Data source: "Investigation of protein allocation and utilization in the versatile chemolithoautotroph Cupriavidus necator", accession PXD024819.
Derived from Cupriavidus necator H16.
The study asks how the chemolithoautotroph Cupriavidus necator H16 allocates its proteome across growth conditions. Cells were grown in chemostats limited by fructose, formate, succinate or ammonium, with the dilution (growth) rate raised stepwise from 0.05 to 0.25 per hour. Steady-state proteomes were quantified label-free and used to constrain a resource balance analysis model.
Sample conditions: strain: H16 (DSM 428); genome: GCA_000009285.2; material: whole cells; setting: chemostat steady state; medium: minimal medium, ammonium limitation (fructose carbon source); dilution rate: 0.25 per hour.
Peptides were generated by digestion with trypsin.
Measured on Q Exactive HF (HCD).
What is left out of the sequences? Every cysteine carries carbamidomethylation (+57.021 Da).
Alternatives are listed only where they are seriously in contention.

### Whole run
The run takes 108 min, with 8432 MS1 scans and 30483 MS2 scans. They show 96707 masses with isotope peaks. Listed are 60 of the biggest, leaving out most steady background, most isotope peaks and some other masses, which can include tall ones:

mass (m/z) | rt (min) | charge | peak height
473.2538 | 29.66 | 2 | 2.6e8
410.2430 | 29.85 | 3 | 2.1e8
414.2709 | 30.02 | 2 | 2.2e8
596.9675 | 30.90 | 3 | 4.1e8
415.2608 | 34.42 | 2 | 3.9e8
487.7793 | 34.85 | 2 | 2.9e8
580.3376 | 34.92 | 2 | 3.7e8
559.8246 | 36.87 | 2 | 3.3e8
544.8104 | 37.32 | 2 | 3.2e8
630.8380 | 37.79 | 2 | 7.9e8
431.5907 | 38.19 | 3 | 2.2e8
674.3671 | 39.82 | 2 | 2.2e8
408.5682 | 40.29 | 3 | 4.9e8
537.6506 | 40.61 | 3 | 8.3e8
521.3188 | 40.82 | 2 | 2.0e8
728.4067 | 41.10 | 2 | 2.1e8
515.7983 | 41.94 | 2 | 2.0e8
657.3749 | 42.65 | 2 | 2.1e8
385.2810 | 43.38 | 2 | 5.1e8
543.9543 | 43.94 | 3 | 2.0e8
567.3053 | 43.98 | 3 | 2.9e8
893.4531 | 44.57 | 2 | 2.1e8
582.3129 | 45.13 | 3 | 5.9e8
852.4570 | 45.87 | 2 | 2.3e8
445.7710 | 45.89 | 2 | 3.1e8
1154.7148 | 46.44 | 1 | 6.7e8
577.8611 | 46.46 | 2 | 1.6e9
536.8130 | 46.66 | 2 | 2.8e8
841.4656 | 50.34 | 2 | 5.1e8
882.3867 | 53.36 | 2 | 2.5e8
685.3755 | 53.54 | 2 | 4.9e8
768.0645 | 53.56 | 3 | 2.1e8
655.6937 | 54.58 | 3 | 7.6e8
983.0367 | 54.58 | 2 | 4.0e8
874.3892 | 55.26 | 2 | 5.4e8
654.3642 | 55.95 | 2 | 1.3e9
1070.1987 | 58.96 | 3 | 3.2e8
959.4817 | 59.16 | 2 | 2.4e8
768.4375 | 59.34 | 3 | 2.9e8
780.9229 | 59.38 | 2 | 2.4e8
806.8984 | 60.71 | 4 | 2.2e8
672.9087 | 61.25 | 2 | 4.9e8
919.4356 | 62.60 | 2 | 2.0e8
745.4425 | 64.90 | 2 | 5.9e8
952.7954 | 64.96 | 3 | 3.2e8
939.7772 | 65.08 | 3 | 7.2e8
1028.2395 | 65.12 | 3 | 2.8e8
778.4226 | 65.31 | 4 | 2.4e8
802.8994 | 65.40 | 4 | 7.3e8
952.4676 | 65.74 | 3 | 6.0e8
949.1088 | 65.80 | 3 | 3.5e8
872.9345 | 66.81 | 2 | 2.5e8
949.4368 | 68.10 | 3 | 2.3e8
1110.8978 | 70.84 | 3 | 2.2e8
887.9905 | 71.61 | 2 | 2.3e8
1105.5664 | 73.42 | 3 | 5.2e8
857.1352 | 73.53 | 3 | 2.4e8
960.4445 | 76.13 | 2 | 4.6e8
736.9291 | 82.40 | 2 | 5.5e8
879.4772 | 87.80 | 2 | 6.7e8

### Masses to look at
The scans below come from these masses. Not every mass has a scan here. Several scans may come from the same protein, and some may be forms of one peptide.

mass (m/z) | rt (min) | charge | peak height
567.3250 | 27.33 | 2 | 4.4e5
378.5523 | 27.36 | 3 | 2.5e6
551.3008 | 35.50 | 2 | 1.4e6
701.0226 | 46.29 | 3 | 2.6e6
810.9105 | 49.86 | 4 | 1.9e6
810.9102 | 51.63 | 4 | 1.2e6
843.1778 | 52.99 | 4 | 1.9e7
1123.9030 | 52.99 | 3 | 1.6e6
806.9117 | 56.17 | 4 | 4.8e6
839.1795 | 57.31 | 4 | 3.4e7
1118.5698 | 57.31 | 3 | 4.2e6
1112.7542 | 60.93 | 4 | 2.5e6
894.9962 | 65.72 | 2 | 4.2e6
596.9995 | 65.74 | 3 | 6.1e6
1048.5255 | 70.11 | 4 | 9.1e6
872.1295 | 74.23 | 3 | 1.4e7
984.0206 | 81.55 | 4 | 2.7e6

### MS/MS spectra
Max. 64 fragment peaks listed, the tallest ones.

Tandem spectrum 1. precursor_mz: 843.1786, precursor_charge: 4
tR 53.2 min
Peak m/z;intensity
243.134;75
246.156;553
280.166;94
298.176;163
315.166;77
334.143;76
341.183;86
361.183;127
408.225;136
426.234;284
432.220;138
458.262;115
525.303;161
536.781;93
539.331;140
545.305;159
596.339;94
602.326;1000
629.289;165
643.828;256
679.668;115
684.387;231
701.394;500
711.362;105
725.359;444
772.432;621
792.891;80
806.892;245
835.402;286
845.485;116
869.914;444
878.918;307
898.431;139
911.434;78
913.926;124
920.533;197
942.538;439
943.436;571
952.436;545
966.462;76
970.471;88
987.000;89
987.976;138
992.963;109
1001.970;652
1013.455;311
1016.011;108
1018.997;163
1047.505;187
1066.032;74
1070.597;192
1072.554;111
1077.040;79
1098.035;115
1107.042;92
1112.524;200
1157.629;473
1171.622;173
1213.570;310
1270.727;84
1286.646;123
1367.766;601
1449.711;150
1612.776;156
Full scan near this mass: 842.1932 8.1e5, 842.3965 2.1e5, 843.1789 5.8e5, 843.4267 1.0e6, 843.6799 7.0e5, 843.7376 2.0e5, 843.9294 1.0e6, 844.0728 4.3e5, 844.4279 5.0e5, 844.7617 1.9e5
Annotation: y2 at 246.156 | y3 at 361.183 | y4 at 432.220 | y5 at 545.305 | y6 at 602.326 | y7 at 701.394 | y8 at 772.432 | y10 at 942.538 | y11 at 1070.597 | y12 at 1157.629 | y14 at 1367.766 | y14(2+) at 684.387 | b10 at 1072.554 | b10(2+) at 536.781 | b11 at 1171.622 | b12 at 1286.646 | b12(2+) at 643.828 | b13 at 1449.711 | b13(2+) at 725.359 | b14 at 1612.776 | b14(2+) at 806.892 | b15(2+) at 835.402 | b16(2+) at 878.918 | b17(2+) at 952.436 | b18(2+) at 1001.970 | b20(2+) at 1107.042 | b16-H2O(2+) at 869.914 | b17-H2O(2+) at 943.436 | b18-H2O(2+) at 992.963 | b20-H2O(2+) at 1098.035 | int PIS-H2O at 280.166 | int PIS at 298.176 | int SQV at 315.166 | int SM(+15.99)V at 334.143 | int PISQ at 426.234 | int PISQV at 525.303 | int PISQVA at 596.339
Peptide call: AHTGLLDHVQVDYYGSM(+15.99)VPISQVAAVGLADAR [0.99]
Source protein: Ribosome-recycling factor (frr, Q0KA19)

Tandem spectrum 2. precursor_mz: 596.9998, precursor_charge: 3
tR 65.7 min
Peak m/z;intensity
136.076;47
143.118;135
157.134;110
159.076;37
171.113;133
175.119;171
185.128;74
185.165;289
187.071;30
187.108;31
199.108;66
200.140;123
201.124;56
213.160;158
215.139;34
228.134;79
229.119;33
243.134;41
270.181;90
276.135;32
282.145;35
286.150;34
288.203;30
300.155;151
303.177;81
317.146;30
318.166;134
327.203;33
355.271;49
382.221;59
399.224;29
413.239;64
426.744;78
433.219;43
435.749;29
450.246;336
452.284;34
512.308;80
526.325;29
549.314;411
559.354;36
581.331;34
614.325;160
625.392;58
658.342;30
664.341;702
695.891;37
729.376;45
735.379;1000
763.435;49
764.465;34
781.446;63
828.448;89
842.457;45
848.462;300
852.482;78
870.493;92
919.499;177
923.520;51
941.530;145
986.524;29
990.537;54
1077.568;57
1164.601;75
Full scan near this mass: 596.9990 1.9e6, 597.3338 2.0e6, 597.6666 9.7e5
Annotation: y1 at 175.119 | y2 at 303.177 | y3 at 450.246 | y4 at 549.314 | y5 at 664.341 | y6 at 735.379 | y7 at 848.462 | y8 at 919.499 | y9 at 990.537 | y10 at 1077.568 | y11 at 1164.601 | b2 at 213.160 | b3 at 270.181 | b5 at 512.308 | b6 at 625.392 | b9 at 870.493 | b10 at 941.530 | y2-NH3 at 286.150 | y3-NH3 at 433.219 | b8-H2O at 781.446 | b9-H2O at 852.482 | b10-H2O at 923.520 | a2 at 185.165 | int LG-CO at 143.118 | int AI-CO at 157.134 | int SA at 159.076 | int LG at 171.113 | int AI at 185.128 | int AD at 187.071 | int LS at 201.124 | int IE-CO at 215.139 | int IE at 243.134 | int FQ at 276.135 | int GIE-H2O at 282.145 | int GIE at 300.155 | int SSAA at 317.146 | int AAIA at 327.203 | int IADV at 399.224 | int LGIE at 413.239
Peptide call: VLGIELSSAAIADVFQR [0.99]
Source protein: Phenylalanine--tRNA ligase beta subunit (pheT, Q0KBY8)

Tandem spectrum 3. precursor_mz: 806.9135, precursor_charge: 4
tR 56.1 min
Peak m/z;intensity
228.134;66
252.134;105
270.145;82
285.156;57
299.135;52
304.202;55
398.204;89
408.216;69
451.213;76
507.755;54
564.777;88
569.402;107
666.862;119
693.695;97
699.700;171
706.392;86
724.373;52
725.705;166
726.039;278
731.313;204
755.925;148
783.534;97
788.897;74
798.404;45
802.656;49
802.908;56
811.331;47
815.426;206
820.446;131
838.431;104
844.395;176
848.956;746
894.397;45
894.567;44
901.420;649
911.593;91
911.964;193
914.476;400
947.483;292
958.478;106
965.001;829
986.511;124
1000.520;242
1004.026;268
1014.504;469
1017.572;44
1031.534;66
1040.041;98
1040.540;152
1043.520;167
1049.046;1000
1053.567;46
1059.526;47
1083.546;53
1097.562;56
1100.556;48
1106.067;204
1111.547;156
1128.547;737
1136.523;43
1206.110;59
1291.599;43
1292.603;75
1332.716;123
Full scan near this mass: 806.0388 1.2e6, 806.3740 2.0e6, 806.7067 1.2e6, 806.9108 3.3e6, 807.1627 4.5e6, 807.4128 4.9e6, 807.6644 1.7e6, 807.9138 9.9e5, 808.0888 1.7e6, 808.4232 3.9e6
Annotation: y7 at 815.426 | y7(2+) at 408.216 | y9 at 1043.520 | y12(2+) at 706.392 | y13(2+) at 755.925 | y14(2+) at 820.446 | y15(2+) at 848.956 | y16(2+) at 914.476 | y17(2+) at 965.001 | y18(2+) at 1000.520 | y19(2+) at 1049.046 | y19(3+) at 699.700 | y20(2+) at 1106.067 | b6 at 731.313 | b7 at 844.395 | b8 at 901.420 | b8(2+) at 451.213 | b9 at 1014.504 | b9(2+) at 507.755 | b10 at 1128.547 | b10(2+) at 564.777 | y7-NH3 at 798.404 | y19-H2O(2+) at 1040.041 | y19-NH3(2+) at 1040.540 | y20-NH3(2+) at 1097.562 | a9 at 986.511 | a10 at 1100.556 | p-NH3(4+) at 802.656 | int LN at 228.134 | int PAT-H2O at 252.134 | int PAT at 270.145 | int GLN at 285.156 | p-NH3(4+) iso1 at 802.908
Peptide call: AIRDCDLGLNPATMGEVIRVPMPALTEER [0.99]
Source protein: Ribosome-recycling factor (frr, Q0KA19)

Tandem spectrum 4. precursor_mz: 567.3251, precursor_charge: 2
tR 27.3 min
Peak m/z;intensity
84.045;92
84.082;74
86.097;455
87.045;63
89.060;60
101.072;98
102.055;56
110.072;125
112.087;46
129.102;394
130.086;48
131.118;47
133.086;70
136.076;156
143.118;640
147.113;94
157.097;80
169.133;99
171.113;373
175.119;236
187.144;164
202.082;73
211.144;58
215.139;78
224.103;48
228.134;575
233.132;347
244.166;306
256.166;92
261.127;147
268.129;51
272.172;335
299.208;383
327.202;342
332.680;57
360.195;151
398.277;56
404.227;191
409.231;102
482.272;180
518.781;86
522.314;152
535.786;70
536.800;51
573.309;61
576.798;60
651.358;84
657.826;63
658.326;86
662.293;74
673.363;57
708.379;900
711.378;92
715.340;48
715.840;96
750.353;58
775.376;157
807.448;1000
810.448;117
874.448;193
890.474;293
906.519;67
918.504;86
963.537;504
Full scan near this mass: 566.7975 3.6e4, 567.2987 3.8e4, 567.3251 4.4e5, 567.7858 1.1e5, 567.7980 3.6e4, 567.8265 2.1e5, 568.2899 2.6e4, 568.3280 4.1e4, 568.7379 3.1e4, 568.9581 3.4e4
Annotation: y1 at 175.119 | y2 at 272.172 | y3 at 409.231 | y4 at 522.314 | y5 at 651.358 | y6 at 708.379 | y7 at 807.448 | y7(2+) at 404.227 | y8 at 906.519 | y9 at 963.537 | y9(2+) at 482.272 | b2 at 171.113 | b3 at 228.134 | b4 at 327.202 | a2 at 143.118 | a4 at 299.208 | int VG-CO at 129.102 | int VG at 157.097 | int VGV at 256.166 | imm. E-H2O at 84.045 | imm. L/I at 86.097 | imm. E at 102.055 | imm. H at 110.072 | imm. R-NH3 at 112.087
Peptide call: AVGVVGELHPR [0.99]
Source protein: Phenylalanine--tRNA ligase beta subunit (pheT, Q0KBY8)

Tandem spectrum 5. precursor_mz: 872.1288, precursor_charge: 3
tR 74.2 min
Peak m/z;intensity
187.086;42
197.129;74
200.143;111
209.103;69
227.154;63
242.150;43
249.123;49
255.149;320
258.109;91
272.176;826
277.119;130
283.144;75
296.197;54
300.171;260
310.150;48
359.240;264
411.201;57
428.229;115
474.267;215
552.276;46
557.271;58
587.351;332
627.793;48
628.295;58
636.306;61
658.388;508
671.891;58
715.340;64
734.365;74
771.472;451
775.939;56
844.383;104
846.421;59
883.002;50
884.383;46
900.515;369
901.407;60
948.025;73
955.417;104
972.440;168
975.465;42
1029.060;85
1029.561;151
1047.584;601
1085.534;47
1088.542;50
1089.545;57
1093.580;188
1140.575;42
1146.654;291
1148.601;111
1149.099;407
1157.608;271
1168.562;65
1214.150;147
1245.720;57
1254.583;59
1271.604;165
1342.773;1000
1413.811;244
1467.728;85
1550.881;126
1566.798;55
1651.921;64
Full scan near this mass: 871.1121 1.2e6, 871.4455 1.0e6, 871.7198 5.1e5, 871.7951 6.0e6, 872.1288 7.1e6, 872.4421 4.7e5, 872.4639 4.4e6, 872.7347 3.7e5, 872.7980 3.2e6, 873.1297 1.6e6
Annotation: y3 at 359.240 | y4 at 474.267 | y5 at 587.351 | y6 at 658.388 | y7 at 771.472 | y8 at 900.515 | y9 at 1047.584 | y10 at 1146.654 | y11 at 1245.720 | y12 at 1342.773 | y12(2+) at 671.891 | y13 at 1413.811 | y14 at 1550.881 | y14(2+) at 775.939 | y15 at 1651.921 | y16(2+) at 883.002 | y18(2+) at 1029.060 | y19(2+) at 1093.580 | y20(2+) at 1157.608 | y21(2+) at 1214.150 | b2 at 300.171 | b3 at 428.229 | b4 at 557.271 | b10 at 1271.604 | b10(2+) at 636.306 | b12 at 1467.728 | b12(2+) at 734.365 | b13 at 1566.798 | y20-H2O(2+) at 1148.601 | y20-NH3(2+) at 1149.099 | b3-NH3 at 411.201 | b10-NH3 at 1254.583 | b10-NH3(2+) at 627.793 | a2 at 272.176 | int PV at 197.129 | int HA at 209.103 | int LQ at 242.150 | int FE-CO at 249.123 | int QE at 258.109 | int FE at 277.119 | int PVV at 296.197 | int THA at 310.150 | b10-NH3(2+) iso1 at 628.295 | y18(2+) iso1 at 1029.561
Peptide call: WLQEYELTHAPVVFELALDALR isolated at M+1 [0.99]
Source protein: Phenylalanine--tRNA ligase beta subunit (pheT, Q0KBY8)

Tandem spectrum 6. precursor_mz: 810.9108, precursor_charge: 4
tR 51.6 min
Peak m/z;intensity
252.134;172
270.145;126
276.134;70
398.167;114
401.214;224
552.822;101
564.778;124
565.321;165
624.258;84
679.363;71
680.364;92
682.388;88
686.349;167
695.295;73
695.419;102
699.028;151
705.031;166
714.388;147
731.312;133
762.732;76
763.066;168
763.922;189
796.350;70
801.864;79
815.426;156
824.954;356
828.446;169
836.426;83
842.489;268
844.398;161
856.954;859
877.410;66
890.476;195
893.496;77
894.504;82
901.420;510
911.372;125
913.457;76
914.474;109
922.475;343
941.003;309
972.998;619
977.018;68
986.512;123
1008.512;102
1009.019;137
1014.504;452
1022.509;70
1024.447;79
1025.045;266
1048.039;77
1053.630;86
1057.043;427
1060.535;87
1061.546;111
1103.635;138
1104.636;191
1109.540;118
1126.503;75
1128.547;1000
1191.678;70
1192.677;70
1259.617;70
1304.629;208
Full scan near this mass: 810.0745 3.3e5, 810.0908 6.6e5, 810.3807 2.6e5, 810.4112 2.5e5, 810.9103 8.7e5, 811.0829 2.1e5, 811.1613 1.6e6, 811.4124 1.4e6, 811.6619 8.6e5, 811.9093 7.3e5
Compared with scan 3, the neutral mass is about 15.99 Da heavier. The peaks in common include scan 3's b6, b7, b8, b9, b10, b10(2+) and y7. Moved by the same mass, divided by the ion's charge: scan 3's y12(2+) to 714.388, y13(2+) to 763.922, y14(2+) to 828.446, y15(2+) to 856.954, y16(2+) to 922.475.
Annotation: y7 at 815.426 | y12(2+) at 714.388 | y13(2+) at 763.922 | y14(2+) at 828.446 | y15(2+) at 856.954 | y16(2+) at 922.475 | y17(2+) at 972.998 | y18(2+) at 1008.512 | y19(2+) at 1057.043 | y19(3+) at 705.031 | b6 at 731.312 | b7 at 844.398 | b8 at 901.420 | b9 at 1014.504 | b10 at 1128.547 | b10(2+) at 564.778 | y12-CH4SO(2+) at 682.388 | y15-CH4SO(2+) at 824.954 | y16-CH4SO(2+) at 890.476 | y17-CH4SO(2+) at 941.003 | y19-CH4SO(2+) at 1025.045 | y19-H2O(2+) at 1048.039 | a9 at 986.512 | int PAT-H2O at 252.134 | int PAT at 270.145 | y18(2+) iso1 at 1009.019
Peptide call: AIRDCDLGLNPATMGEVIRVPM(+15.99)PALTEER [0.90]
Source protein: Ribosome-recycling factor (frr, Q0KA19)
Further peaks fit a co-eluting peptide: AAPDGYTLGFAATSPLTLNPHVGR, 3+, precursor 809.42. Ions: y5 at 565.321 | y6 at 679.363 | y8 at 893.496 | y10 at 1103.635

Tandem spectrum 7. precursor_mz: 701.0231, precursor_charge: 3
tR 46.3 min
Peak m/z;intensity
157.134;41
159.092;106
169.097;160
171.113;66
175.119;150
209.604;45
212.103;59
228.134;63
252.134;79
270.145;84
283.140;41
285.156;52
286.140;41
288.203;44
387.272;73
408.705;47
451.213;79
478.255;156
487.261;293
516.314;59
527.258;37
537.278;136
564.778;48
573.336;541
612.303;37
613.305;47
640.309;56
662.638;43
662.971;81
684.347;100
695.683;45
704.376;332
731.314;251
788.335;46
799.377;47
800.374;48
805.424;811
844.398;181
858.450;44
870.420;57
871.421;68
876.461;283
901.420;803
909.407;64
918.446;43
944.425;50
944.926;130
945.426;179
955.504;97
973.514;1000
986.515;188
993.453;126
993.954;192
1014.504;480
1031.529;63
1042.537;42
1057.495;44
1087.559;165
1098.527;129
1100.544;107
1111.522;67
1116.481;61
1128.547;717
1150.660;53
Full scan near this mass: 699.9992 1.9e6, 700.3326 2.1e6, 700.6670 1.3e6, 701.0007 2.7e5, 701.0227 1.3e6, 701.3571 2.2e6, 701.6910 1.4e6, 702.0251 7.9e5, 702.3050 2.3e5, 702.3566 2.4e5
Against scan 3, this peptide measures about 1123.58 Da lighter. The peaks in common include scan 3's b6, b7, b8, b8(2+), b9, b10 and b10(2+). Moved by the same mass, divided by the ion's charge: that scan's y19(2+) to 487.261 (y9(2+) here).
Annotation: y1 at 175.119 | y2 at 288.203 | y3 at 387.272 | y4 at 516.314 | y5 at 573.336 | y6 at 704.376 | y7 at 805.424 | y8 at 876.461 | y9 at 973.514 | y9(2+) at 487.261 | y10 at 1087.559 | b6 at 731.314 | b7 at 844.398 | b8 at 901.420 | b8(2+) at 451.213 | b9 at 1014.504 | b10 at 1128.547 | b10(2+) at 564.778 | b11(2+) at 613.305 | y8-H2O at 858.450 | y9-H2O at 955.504 | y9-H2O(2+) at 478.255 | b10-NH3 at 1111.522 | b12-NH3(2+) at 640.309 | a2 at 157.134 | a9 at 986.515 | int PA at 169.097 | int LG at 171.113 | int NP at 212.103 | int LN at 228.134 | int PAT-H2O at 252.134 | int PAT at 270.145 | int NPA at 283.140 | int GLN at 285.156 | int DLG at 286.140
Peptide call: AIRDCDLGLNPATMGEVIR [0.99]
Source protein: Ribosome-recycling factor (frr, Q0KA19)

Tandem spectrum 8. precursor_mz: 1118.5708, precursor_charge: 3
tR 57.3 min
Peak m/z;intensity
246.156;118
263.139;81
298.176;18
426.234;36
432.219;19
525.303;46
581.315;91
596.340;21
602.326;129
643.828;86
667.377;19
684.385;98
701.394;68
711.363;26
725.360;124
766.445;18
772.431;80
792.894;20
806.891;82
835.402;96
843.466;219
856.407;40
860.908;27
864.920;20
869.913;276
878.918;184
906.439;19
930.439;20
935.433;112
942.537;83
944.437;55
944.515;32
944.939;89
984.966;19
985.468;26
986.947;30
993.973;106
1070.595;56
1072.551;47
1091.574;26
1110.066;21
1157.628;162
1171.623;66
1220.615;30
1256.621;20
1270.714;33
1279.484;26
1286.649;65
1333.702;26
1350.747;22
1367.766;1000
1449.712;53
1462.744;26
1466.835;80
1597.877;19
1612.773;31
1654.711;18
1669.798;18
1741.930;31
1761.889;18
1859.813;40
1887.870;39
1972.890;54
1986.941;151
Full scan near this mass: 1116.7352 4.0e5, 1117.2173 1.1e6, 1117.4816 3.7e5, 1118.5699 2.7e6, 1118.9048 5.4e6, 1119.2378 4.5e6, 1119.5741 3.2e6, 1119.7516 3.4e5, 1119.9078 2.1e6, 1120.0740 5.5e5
Against scan 1, the neutral mass is about 15.99 Da lighter. Recurring here: that scan's y6, y7, y8, y10, y11, y12, y14 and y14(2+). Moved by the same mass, divided by the ion's charge: that scan's b17(2+) to 944.437, b18(2+) to 993.973.
Annotation: y2 at 246.156 | y4 at 432.219 | y6 at 602.326 | y7 at 701.394 | y8 at 772.431 | y9 at 843.466 | y10 at 942.537 | y11 at 1070.595 | y12 at 1157.628 | y13 at 1270.714 | y14 at 1367.766 | y14(2+) at 684.385 | y15 at 1466.835 | y16 at 1597.877 | y18 at 1741.930 | b10 at 1072.551 | b11 at 1171.623 | b12 at 1286.649 | b12(2+) at 643.828 | b13 at 1449.712 | b13(2+) at 725.360 | b14 at 1612.773 | b14(2+) at 806.891 | b15 at 1669.798 | b15(2+) at 835.402 | b16(2+) at 878.918 | b17 at 1887.870 | b17(2+) at 944.437 | b18 at 1986.941 | b18(2+) at 993.973 | y14-NH3 at 1350.747 | b16-H2O(2+) at 869.913 | b17-H2O(2+) at 935.433 | b18-H2O(2+) at 984.966 | b18-NH3(2+) at 985.468 | int PIS at 298.176 | int PISQ at 426.234 | int PISQV at 525.303 | int PISQVA at 596.340 | b17(2+) iso1 at 944.939
Peptide call: AHTGLLDHVQVDYYGSMVPISQVAAVGLADAR [0.99]
Source protein: Ribosome-recycling factor (frr, Q0KA19)
Further peaks fit a co-eluting peptide: QYLAGELELEFTPQGTLAEK, 2+, precursor 1119.07. Ions: y10 at 1091.574 | y11 at 1220.615 | y12 at 1333.702 | y13 at 1462.744 | y16 at 1761.889

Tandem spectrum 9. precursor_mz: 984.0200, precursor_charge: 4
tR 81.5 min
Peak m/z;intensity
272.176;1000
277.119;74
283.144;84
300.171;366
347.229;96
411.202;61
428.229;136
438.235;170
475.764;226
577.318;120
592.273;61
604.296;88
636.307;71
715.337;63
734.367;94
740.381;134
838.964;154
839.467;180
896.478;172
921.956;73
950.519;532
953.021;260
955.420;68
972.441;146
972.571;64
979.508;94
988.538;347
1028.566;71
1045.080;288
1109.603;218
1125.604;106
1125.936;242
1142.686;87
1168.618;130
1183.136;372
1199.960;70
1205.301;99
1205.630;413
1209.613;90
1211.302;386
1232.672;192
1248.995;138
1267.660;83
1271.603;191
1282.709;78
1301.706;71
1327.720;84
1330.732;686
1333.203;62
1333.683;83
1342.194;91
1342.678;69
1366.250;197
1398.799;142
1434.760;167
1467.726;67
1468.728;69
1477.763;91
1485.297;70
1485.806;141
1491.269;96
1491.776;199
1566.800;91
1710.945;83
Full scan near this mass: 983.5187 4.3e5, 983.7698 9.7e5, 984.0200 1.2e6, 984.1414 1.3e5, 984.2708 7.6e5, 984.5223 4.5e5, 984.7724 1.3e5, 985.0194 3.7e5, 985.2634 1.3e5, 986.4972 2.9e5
Annotation: y3 at 347.229 | y5 at 577.318 | y6 at 740.381 | y8 at 950.519 | y8(2+) at 475.764 | y15(2+) at 838.964 | y16(2+) at 896.478 | y17(2+) at 953.021 | y18(2+) at 988.538 | y19(2+) at 1045.080 | y20(2+) at 1109.603 | y21(2+) at 1183.136 | y22(2+) at 1232.672 | y24(2+) at 1330.732 | y25(2+) at 1366.250 | y27(2+) at 1485.297 | y30(3+) at 1125.604 | y31(3+) at 1168.618 | y32(3+) at 1211.302 | y33(3+) at 1248.995 | b2 at 300.171 | b3 at 428.229 | b10 at 1271.603 | b10(2+) at 636.307 | b12 at 1467.726 | b12(2+) at 734.367 | b13 at 1566.800 | b15(2+) at 921.956 | b26(2+) at 1491.269 | b3-NH3 at 411.202 | b9-NH3(2+) at 592.273 | a2 at 272.176 | int FE at 277.119 | int PLYTE at 604.296 | y15(2+) iso1 at 839.467 | y30(3+) iso1 at 1125.936 | b12 iso1 at 1468.728 | y27(2+) iso1 at 1485.806 | b26(2+) iso1 at 1491.776
Peptide call: WLQEYELTHAPVVFELALDALRDTGLPLYTEISK isolated at M+2 [0.99]
Source protein: Phenylalanine--tRNA ligase beta subunit (pheT, Q0KBY8)

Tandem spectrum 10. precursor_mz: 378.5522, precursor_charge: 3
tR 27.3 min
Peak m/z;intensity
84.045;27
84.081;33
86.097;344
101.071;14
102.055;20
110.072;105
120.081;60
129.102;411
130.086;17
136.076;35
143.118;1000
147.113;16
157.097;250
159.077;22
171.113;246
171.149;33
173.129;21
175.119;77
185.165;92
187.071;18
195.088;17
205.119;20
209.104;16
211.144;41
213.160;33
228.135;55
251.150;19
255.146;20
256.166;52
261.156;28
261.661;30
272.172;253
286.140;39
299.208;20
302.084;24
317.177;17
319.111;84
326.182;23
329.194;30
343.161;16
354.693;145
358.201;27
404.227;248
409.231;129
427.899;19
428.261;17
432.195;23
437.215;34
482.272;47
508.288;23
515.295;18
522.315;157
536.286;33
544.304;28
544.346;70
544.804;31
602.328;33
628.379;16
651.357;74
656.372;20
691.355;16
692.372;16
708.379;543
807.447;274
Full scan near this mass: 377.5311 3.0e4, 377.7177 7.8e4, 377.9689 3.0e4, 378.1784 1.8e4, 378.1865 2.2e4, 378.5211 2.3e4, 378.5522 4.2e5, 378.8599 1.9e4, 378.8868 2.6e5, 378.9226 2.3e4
Same neutral mass as scan 4, at another charge and at about the same time. Recurring here: scan 4's y2, y3, y4, y5, y6, y7, y7(2+) and y9(2+).
Annotation: y1 at 175.119 | y2 at 272.172 | y3 at 409.231 | y3(2+) at 205.119 | y4 at 522.315 | y4(2+) at 261.661 | y5 at 651.357 | y5(2+) at 326.182 | y6 at 708.379 | y6(2+) at 354.693 | y7 at 807.447 | y7(2+) at 404.227 | y9(2+) at 482.272 | b2 at 171.113 | b3 at 228.135 | y2-NH3 at 255.146 | y5-H2O(2+) at 317.177 | y6-NH3 at 691.355 | a2 at 143.118 | int VG-CO at 129.102 | int VG at 157.097 | int GE-CO at 159.077 | int GE at 187.071 | int LH at 251.150 | int VGV at 256.166 | int VGE at 286.140 | int GELH at 437.215 | imm. E-H2O at 84.045 | imm. L/I at 86.097 | imm. E at 102.055 | imm. H at 110.072
Peptide call: AVGVVGELHPR [0.99]
Source protein: Phenylalanine--tRNA ligase beta subunit (pheT, Q0KBY8)

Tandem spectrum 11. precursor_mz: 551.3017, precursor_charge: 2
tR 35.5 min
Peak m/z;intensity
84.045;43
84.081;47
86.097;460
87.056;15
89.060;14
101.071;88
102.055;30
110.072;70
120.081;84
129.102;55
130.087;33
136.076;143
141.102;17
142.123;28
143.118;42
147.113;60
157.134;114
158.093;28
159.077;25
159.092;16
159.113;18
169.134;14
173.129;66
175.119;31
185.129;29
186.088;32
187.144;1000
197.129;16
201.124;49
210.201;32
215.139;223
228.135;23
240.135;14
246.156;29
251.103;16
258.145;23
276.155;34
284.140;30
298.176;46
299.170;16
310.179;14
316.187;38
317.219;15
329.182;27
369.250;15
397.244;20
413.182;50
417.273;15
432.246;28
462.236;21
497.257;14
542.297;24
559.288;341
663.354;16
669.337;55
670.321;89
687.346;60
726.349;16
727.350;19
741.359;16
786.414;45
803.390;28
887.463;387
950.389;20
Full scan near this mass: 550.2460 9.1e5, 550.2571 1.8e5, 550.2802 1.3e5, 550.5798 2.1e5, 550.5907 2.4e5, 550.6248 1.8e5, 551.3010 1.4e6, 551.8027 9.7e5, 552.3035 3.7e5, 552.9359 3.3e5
Annotation: y1 at 147.113 | y2 at 276.155 | y3 at 462.236 | y4 at 559.288 | y5 at 687.346 | y6 at 786.414 | y7 at 887.463 | b2 at 215.139 | b3 at 316.187 | y1-H2O at 129.102 | y1-NH3 at 130.087 | y2-H2O at 258.145 | y5-H2O at 669.337 | y5-NH3 at 670.321 | b2-H2O at 197.129 | b3-H2O at 298.176 | b4-H2O at 397.244 | a2 at 187.144 | p-H2O(2+) at 542.297 | int TV-CO at 173.129 | int TV at 201.124 | int VQ at 228.135 | int PW at 284.140 | int TVQ at 329.182 | int PWE at 413.182 | imm. E-H2O at 84.045 | imm. K-NH3 at 84.081 | imm. L/I at 86.097 | imm. Q at 101.071 | imm. E at 102.055 | imm. W at 159.092
Peptide call: TITVQPWEK [0.99]
Source protein: Ribosome-recycling factor (frr, Q0KA19)

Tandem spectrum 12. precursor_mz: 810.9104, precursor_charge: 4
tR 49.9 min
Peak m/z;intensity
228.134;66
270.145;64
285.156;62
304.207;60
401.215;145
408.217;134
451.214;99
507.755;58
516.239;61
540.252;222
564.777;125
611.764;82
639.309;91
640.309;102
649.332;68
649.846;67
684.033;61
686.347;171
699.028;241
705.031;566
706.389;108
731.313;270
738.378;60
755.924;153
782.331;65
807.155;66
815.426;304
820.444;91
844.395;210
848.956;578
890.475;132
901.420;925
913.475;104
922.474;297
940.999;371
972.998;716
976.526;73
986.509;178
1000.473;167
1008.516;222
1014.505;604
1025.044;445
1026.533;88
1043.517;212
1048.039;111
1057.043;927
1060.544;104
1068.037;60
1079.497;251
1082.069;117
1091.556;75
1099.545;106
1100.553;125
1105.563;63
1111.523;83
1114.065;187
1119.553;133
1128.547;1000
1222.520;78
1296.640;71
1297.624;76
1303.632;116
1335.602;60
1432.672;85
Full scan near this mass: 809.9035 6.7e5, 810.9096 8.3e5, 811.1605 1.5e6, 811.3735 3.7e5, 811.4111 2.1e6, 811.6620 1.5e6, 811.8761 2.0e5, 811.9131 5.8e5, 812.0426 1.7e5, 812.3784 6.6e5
The same precursor as scan 6, but 2 min earlier. A modification may sit on another residue here, which would move the fragments between the two sites. Shared peaks include that scan's b10, b10(2+), y7, y16(2+), y17(2+), y18(2+), y19(2+) and y19(3+).
Annotation: y7 at 815.426 | y7(2+) at 408.217 | y9 at 1043.517 | y11(2+) at 649.846 | y12(2+) at 706.389 | y13(2+) at 755.924 | y14(2+) at 820.444 | y15(2+) at 848.956 | y16(2+) at 922.474 | y17(2+) at 972.998 | y18(2+) at 1008.516 | y19(2+) at 1057.043 | y19(3+) at 705.031 | y20(2+) at 1114.065 | b6 at 731.313 | b7 at 844.395 | b8 at 901.420 | b8(2+) at 451.214 | b9 at 1014.505 | b9(2+) at 507.755 | b10 at 1128.547 | b10(2+) at 564.777 | b12 at 1296.640 | y4-H2O at 516.239 | y16-CH4SO(2+) at 890.475 | y16-H2O(2+) at 913.475 | y17-CH4SO(2+) at 940.999 | y19-CH4SO(2+) at 1025.044 | y19-H2O(2+) at 1048.039 | y20-CH4SO(2+) at 1082.069 | b10-NH3 at 1111.523 | b12-NH3(2+) at 640.309 | a9 at 986.509 | a10 at 1100.553 | int LN at 228.134 | int PAT at 270.145 | int GLN at 285.156
Peptide call: AIRDCDLGLNPATM(+15.99)GEVIRVPMPALTEER [0.99]
Source protein: Ribosome-recycling factor (frr, Q0KA19)

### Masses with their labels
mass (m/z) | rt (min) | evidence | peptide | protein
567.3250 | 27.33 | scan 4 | AVGVVGELHPR | pheT
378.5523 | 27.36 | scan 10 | AVGVVGELHPR | pheT
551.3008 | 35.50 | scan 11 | TITVQPWEK | frr
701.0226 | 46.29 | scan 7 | AIRDCDLGLNPATMGEVIR | frr
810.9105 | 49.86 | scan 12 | AIRDCDLGLNPATM(+15.99)GEVIRVPMPALTEER | frr
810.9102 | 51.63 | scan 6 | AIRDCDLGLNPATMGEVIRVPM(+15.99)PALTEER | frr
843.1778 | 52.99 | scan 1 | AHTGLLDHVQVDYYGSM(+15.99)VPISQVAAVGLADAR | frr
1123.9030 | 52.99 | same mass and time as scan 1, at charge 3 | AHTGLLDHVQVDYYGSM(+15.99)VPISQVAAVGLADAR | frr
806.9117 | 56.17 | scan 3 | AIRDCDLGLNPATMGEVIRVPMPALTEER | frr
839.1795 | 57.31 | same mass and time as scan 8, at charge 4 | AHTGLLDHVQVDYYGSMVPISQVAAVGLADAR | frr
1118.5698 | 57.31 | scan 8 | AHTGLLDHVQVDYYGSMVPISQVAAVGLADAR | frr
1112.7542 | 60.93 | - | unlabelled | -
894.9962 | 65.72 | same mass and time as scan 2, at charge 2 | VLGIELSSAAIADVFQR | pheT
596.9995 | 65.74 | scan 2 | VLGIELSSAAIADVFQR | pheT
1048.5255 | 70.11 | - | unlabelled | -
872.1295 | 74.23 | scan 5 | WLQEYELTHAPVVFELALDALR isolated at M+1 | pheT
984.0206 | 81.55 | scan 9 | WLQEYELTHAPVVFELALDALRDTGLPLYTEISK isolated at M+2 | pheT

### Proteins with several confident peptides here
- Scans 1, 3, 6, 7, 8, 11 and 12: 4 peptides of Ribosome-recycling factor (frr, Q0KA19). These scans cover residues 33-73 and 82-110 of its 186 residues.
- Scans 2, 4, 5, 9 and 10: 4 peptides of Phenylalanine--tRNA ligase beta subunit (pheT, Q0KBY8). These scans cover residues 421-437 and 669-713 of its 815 residues.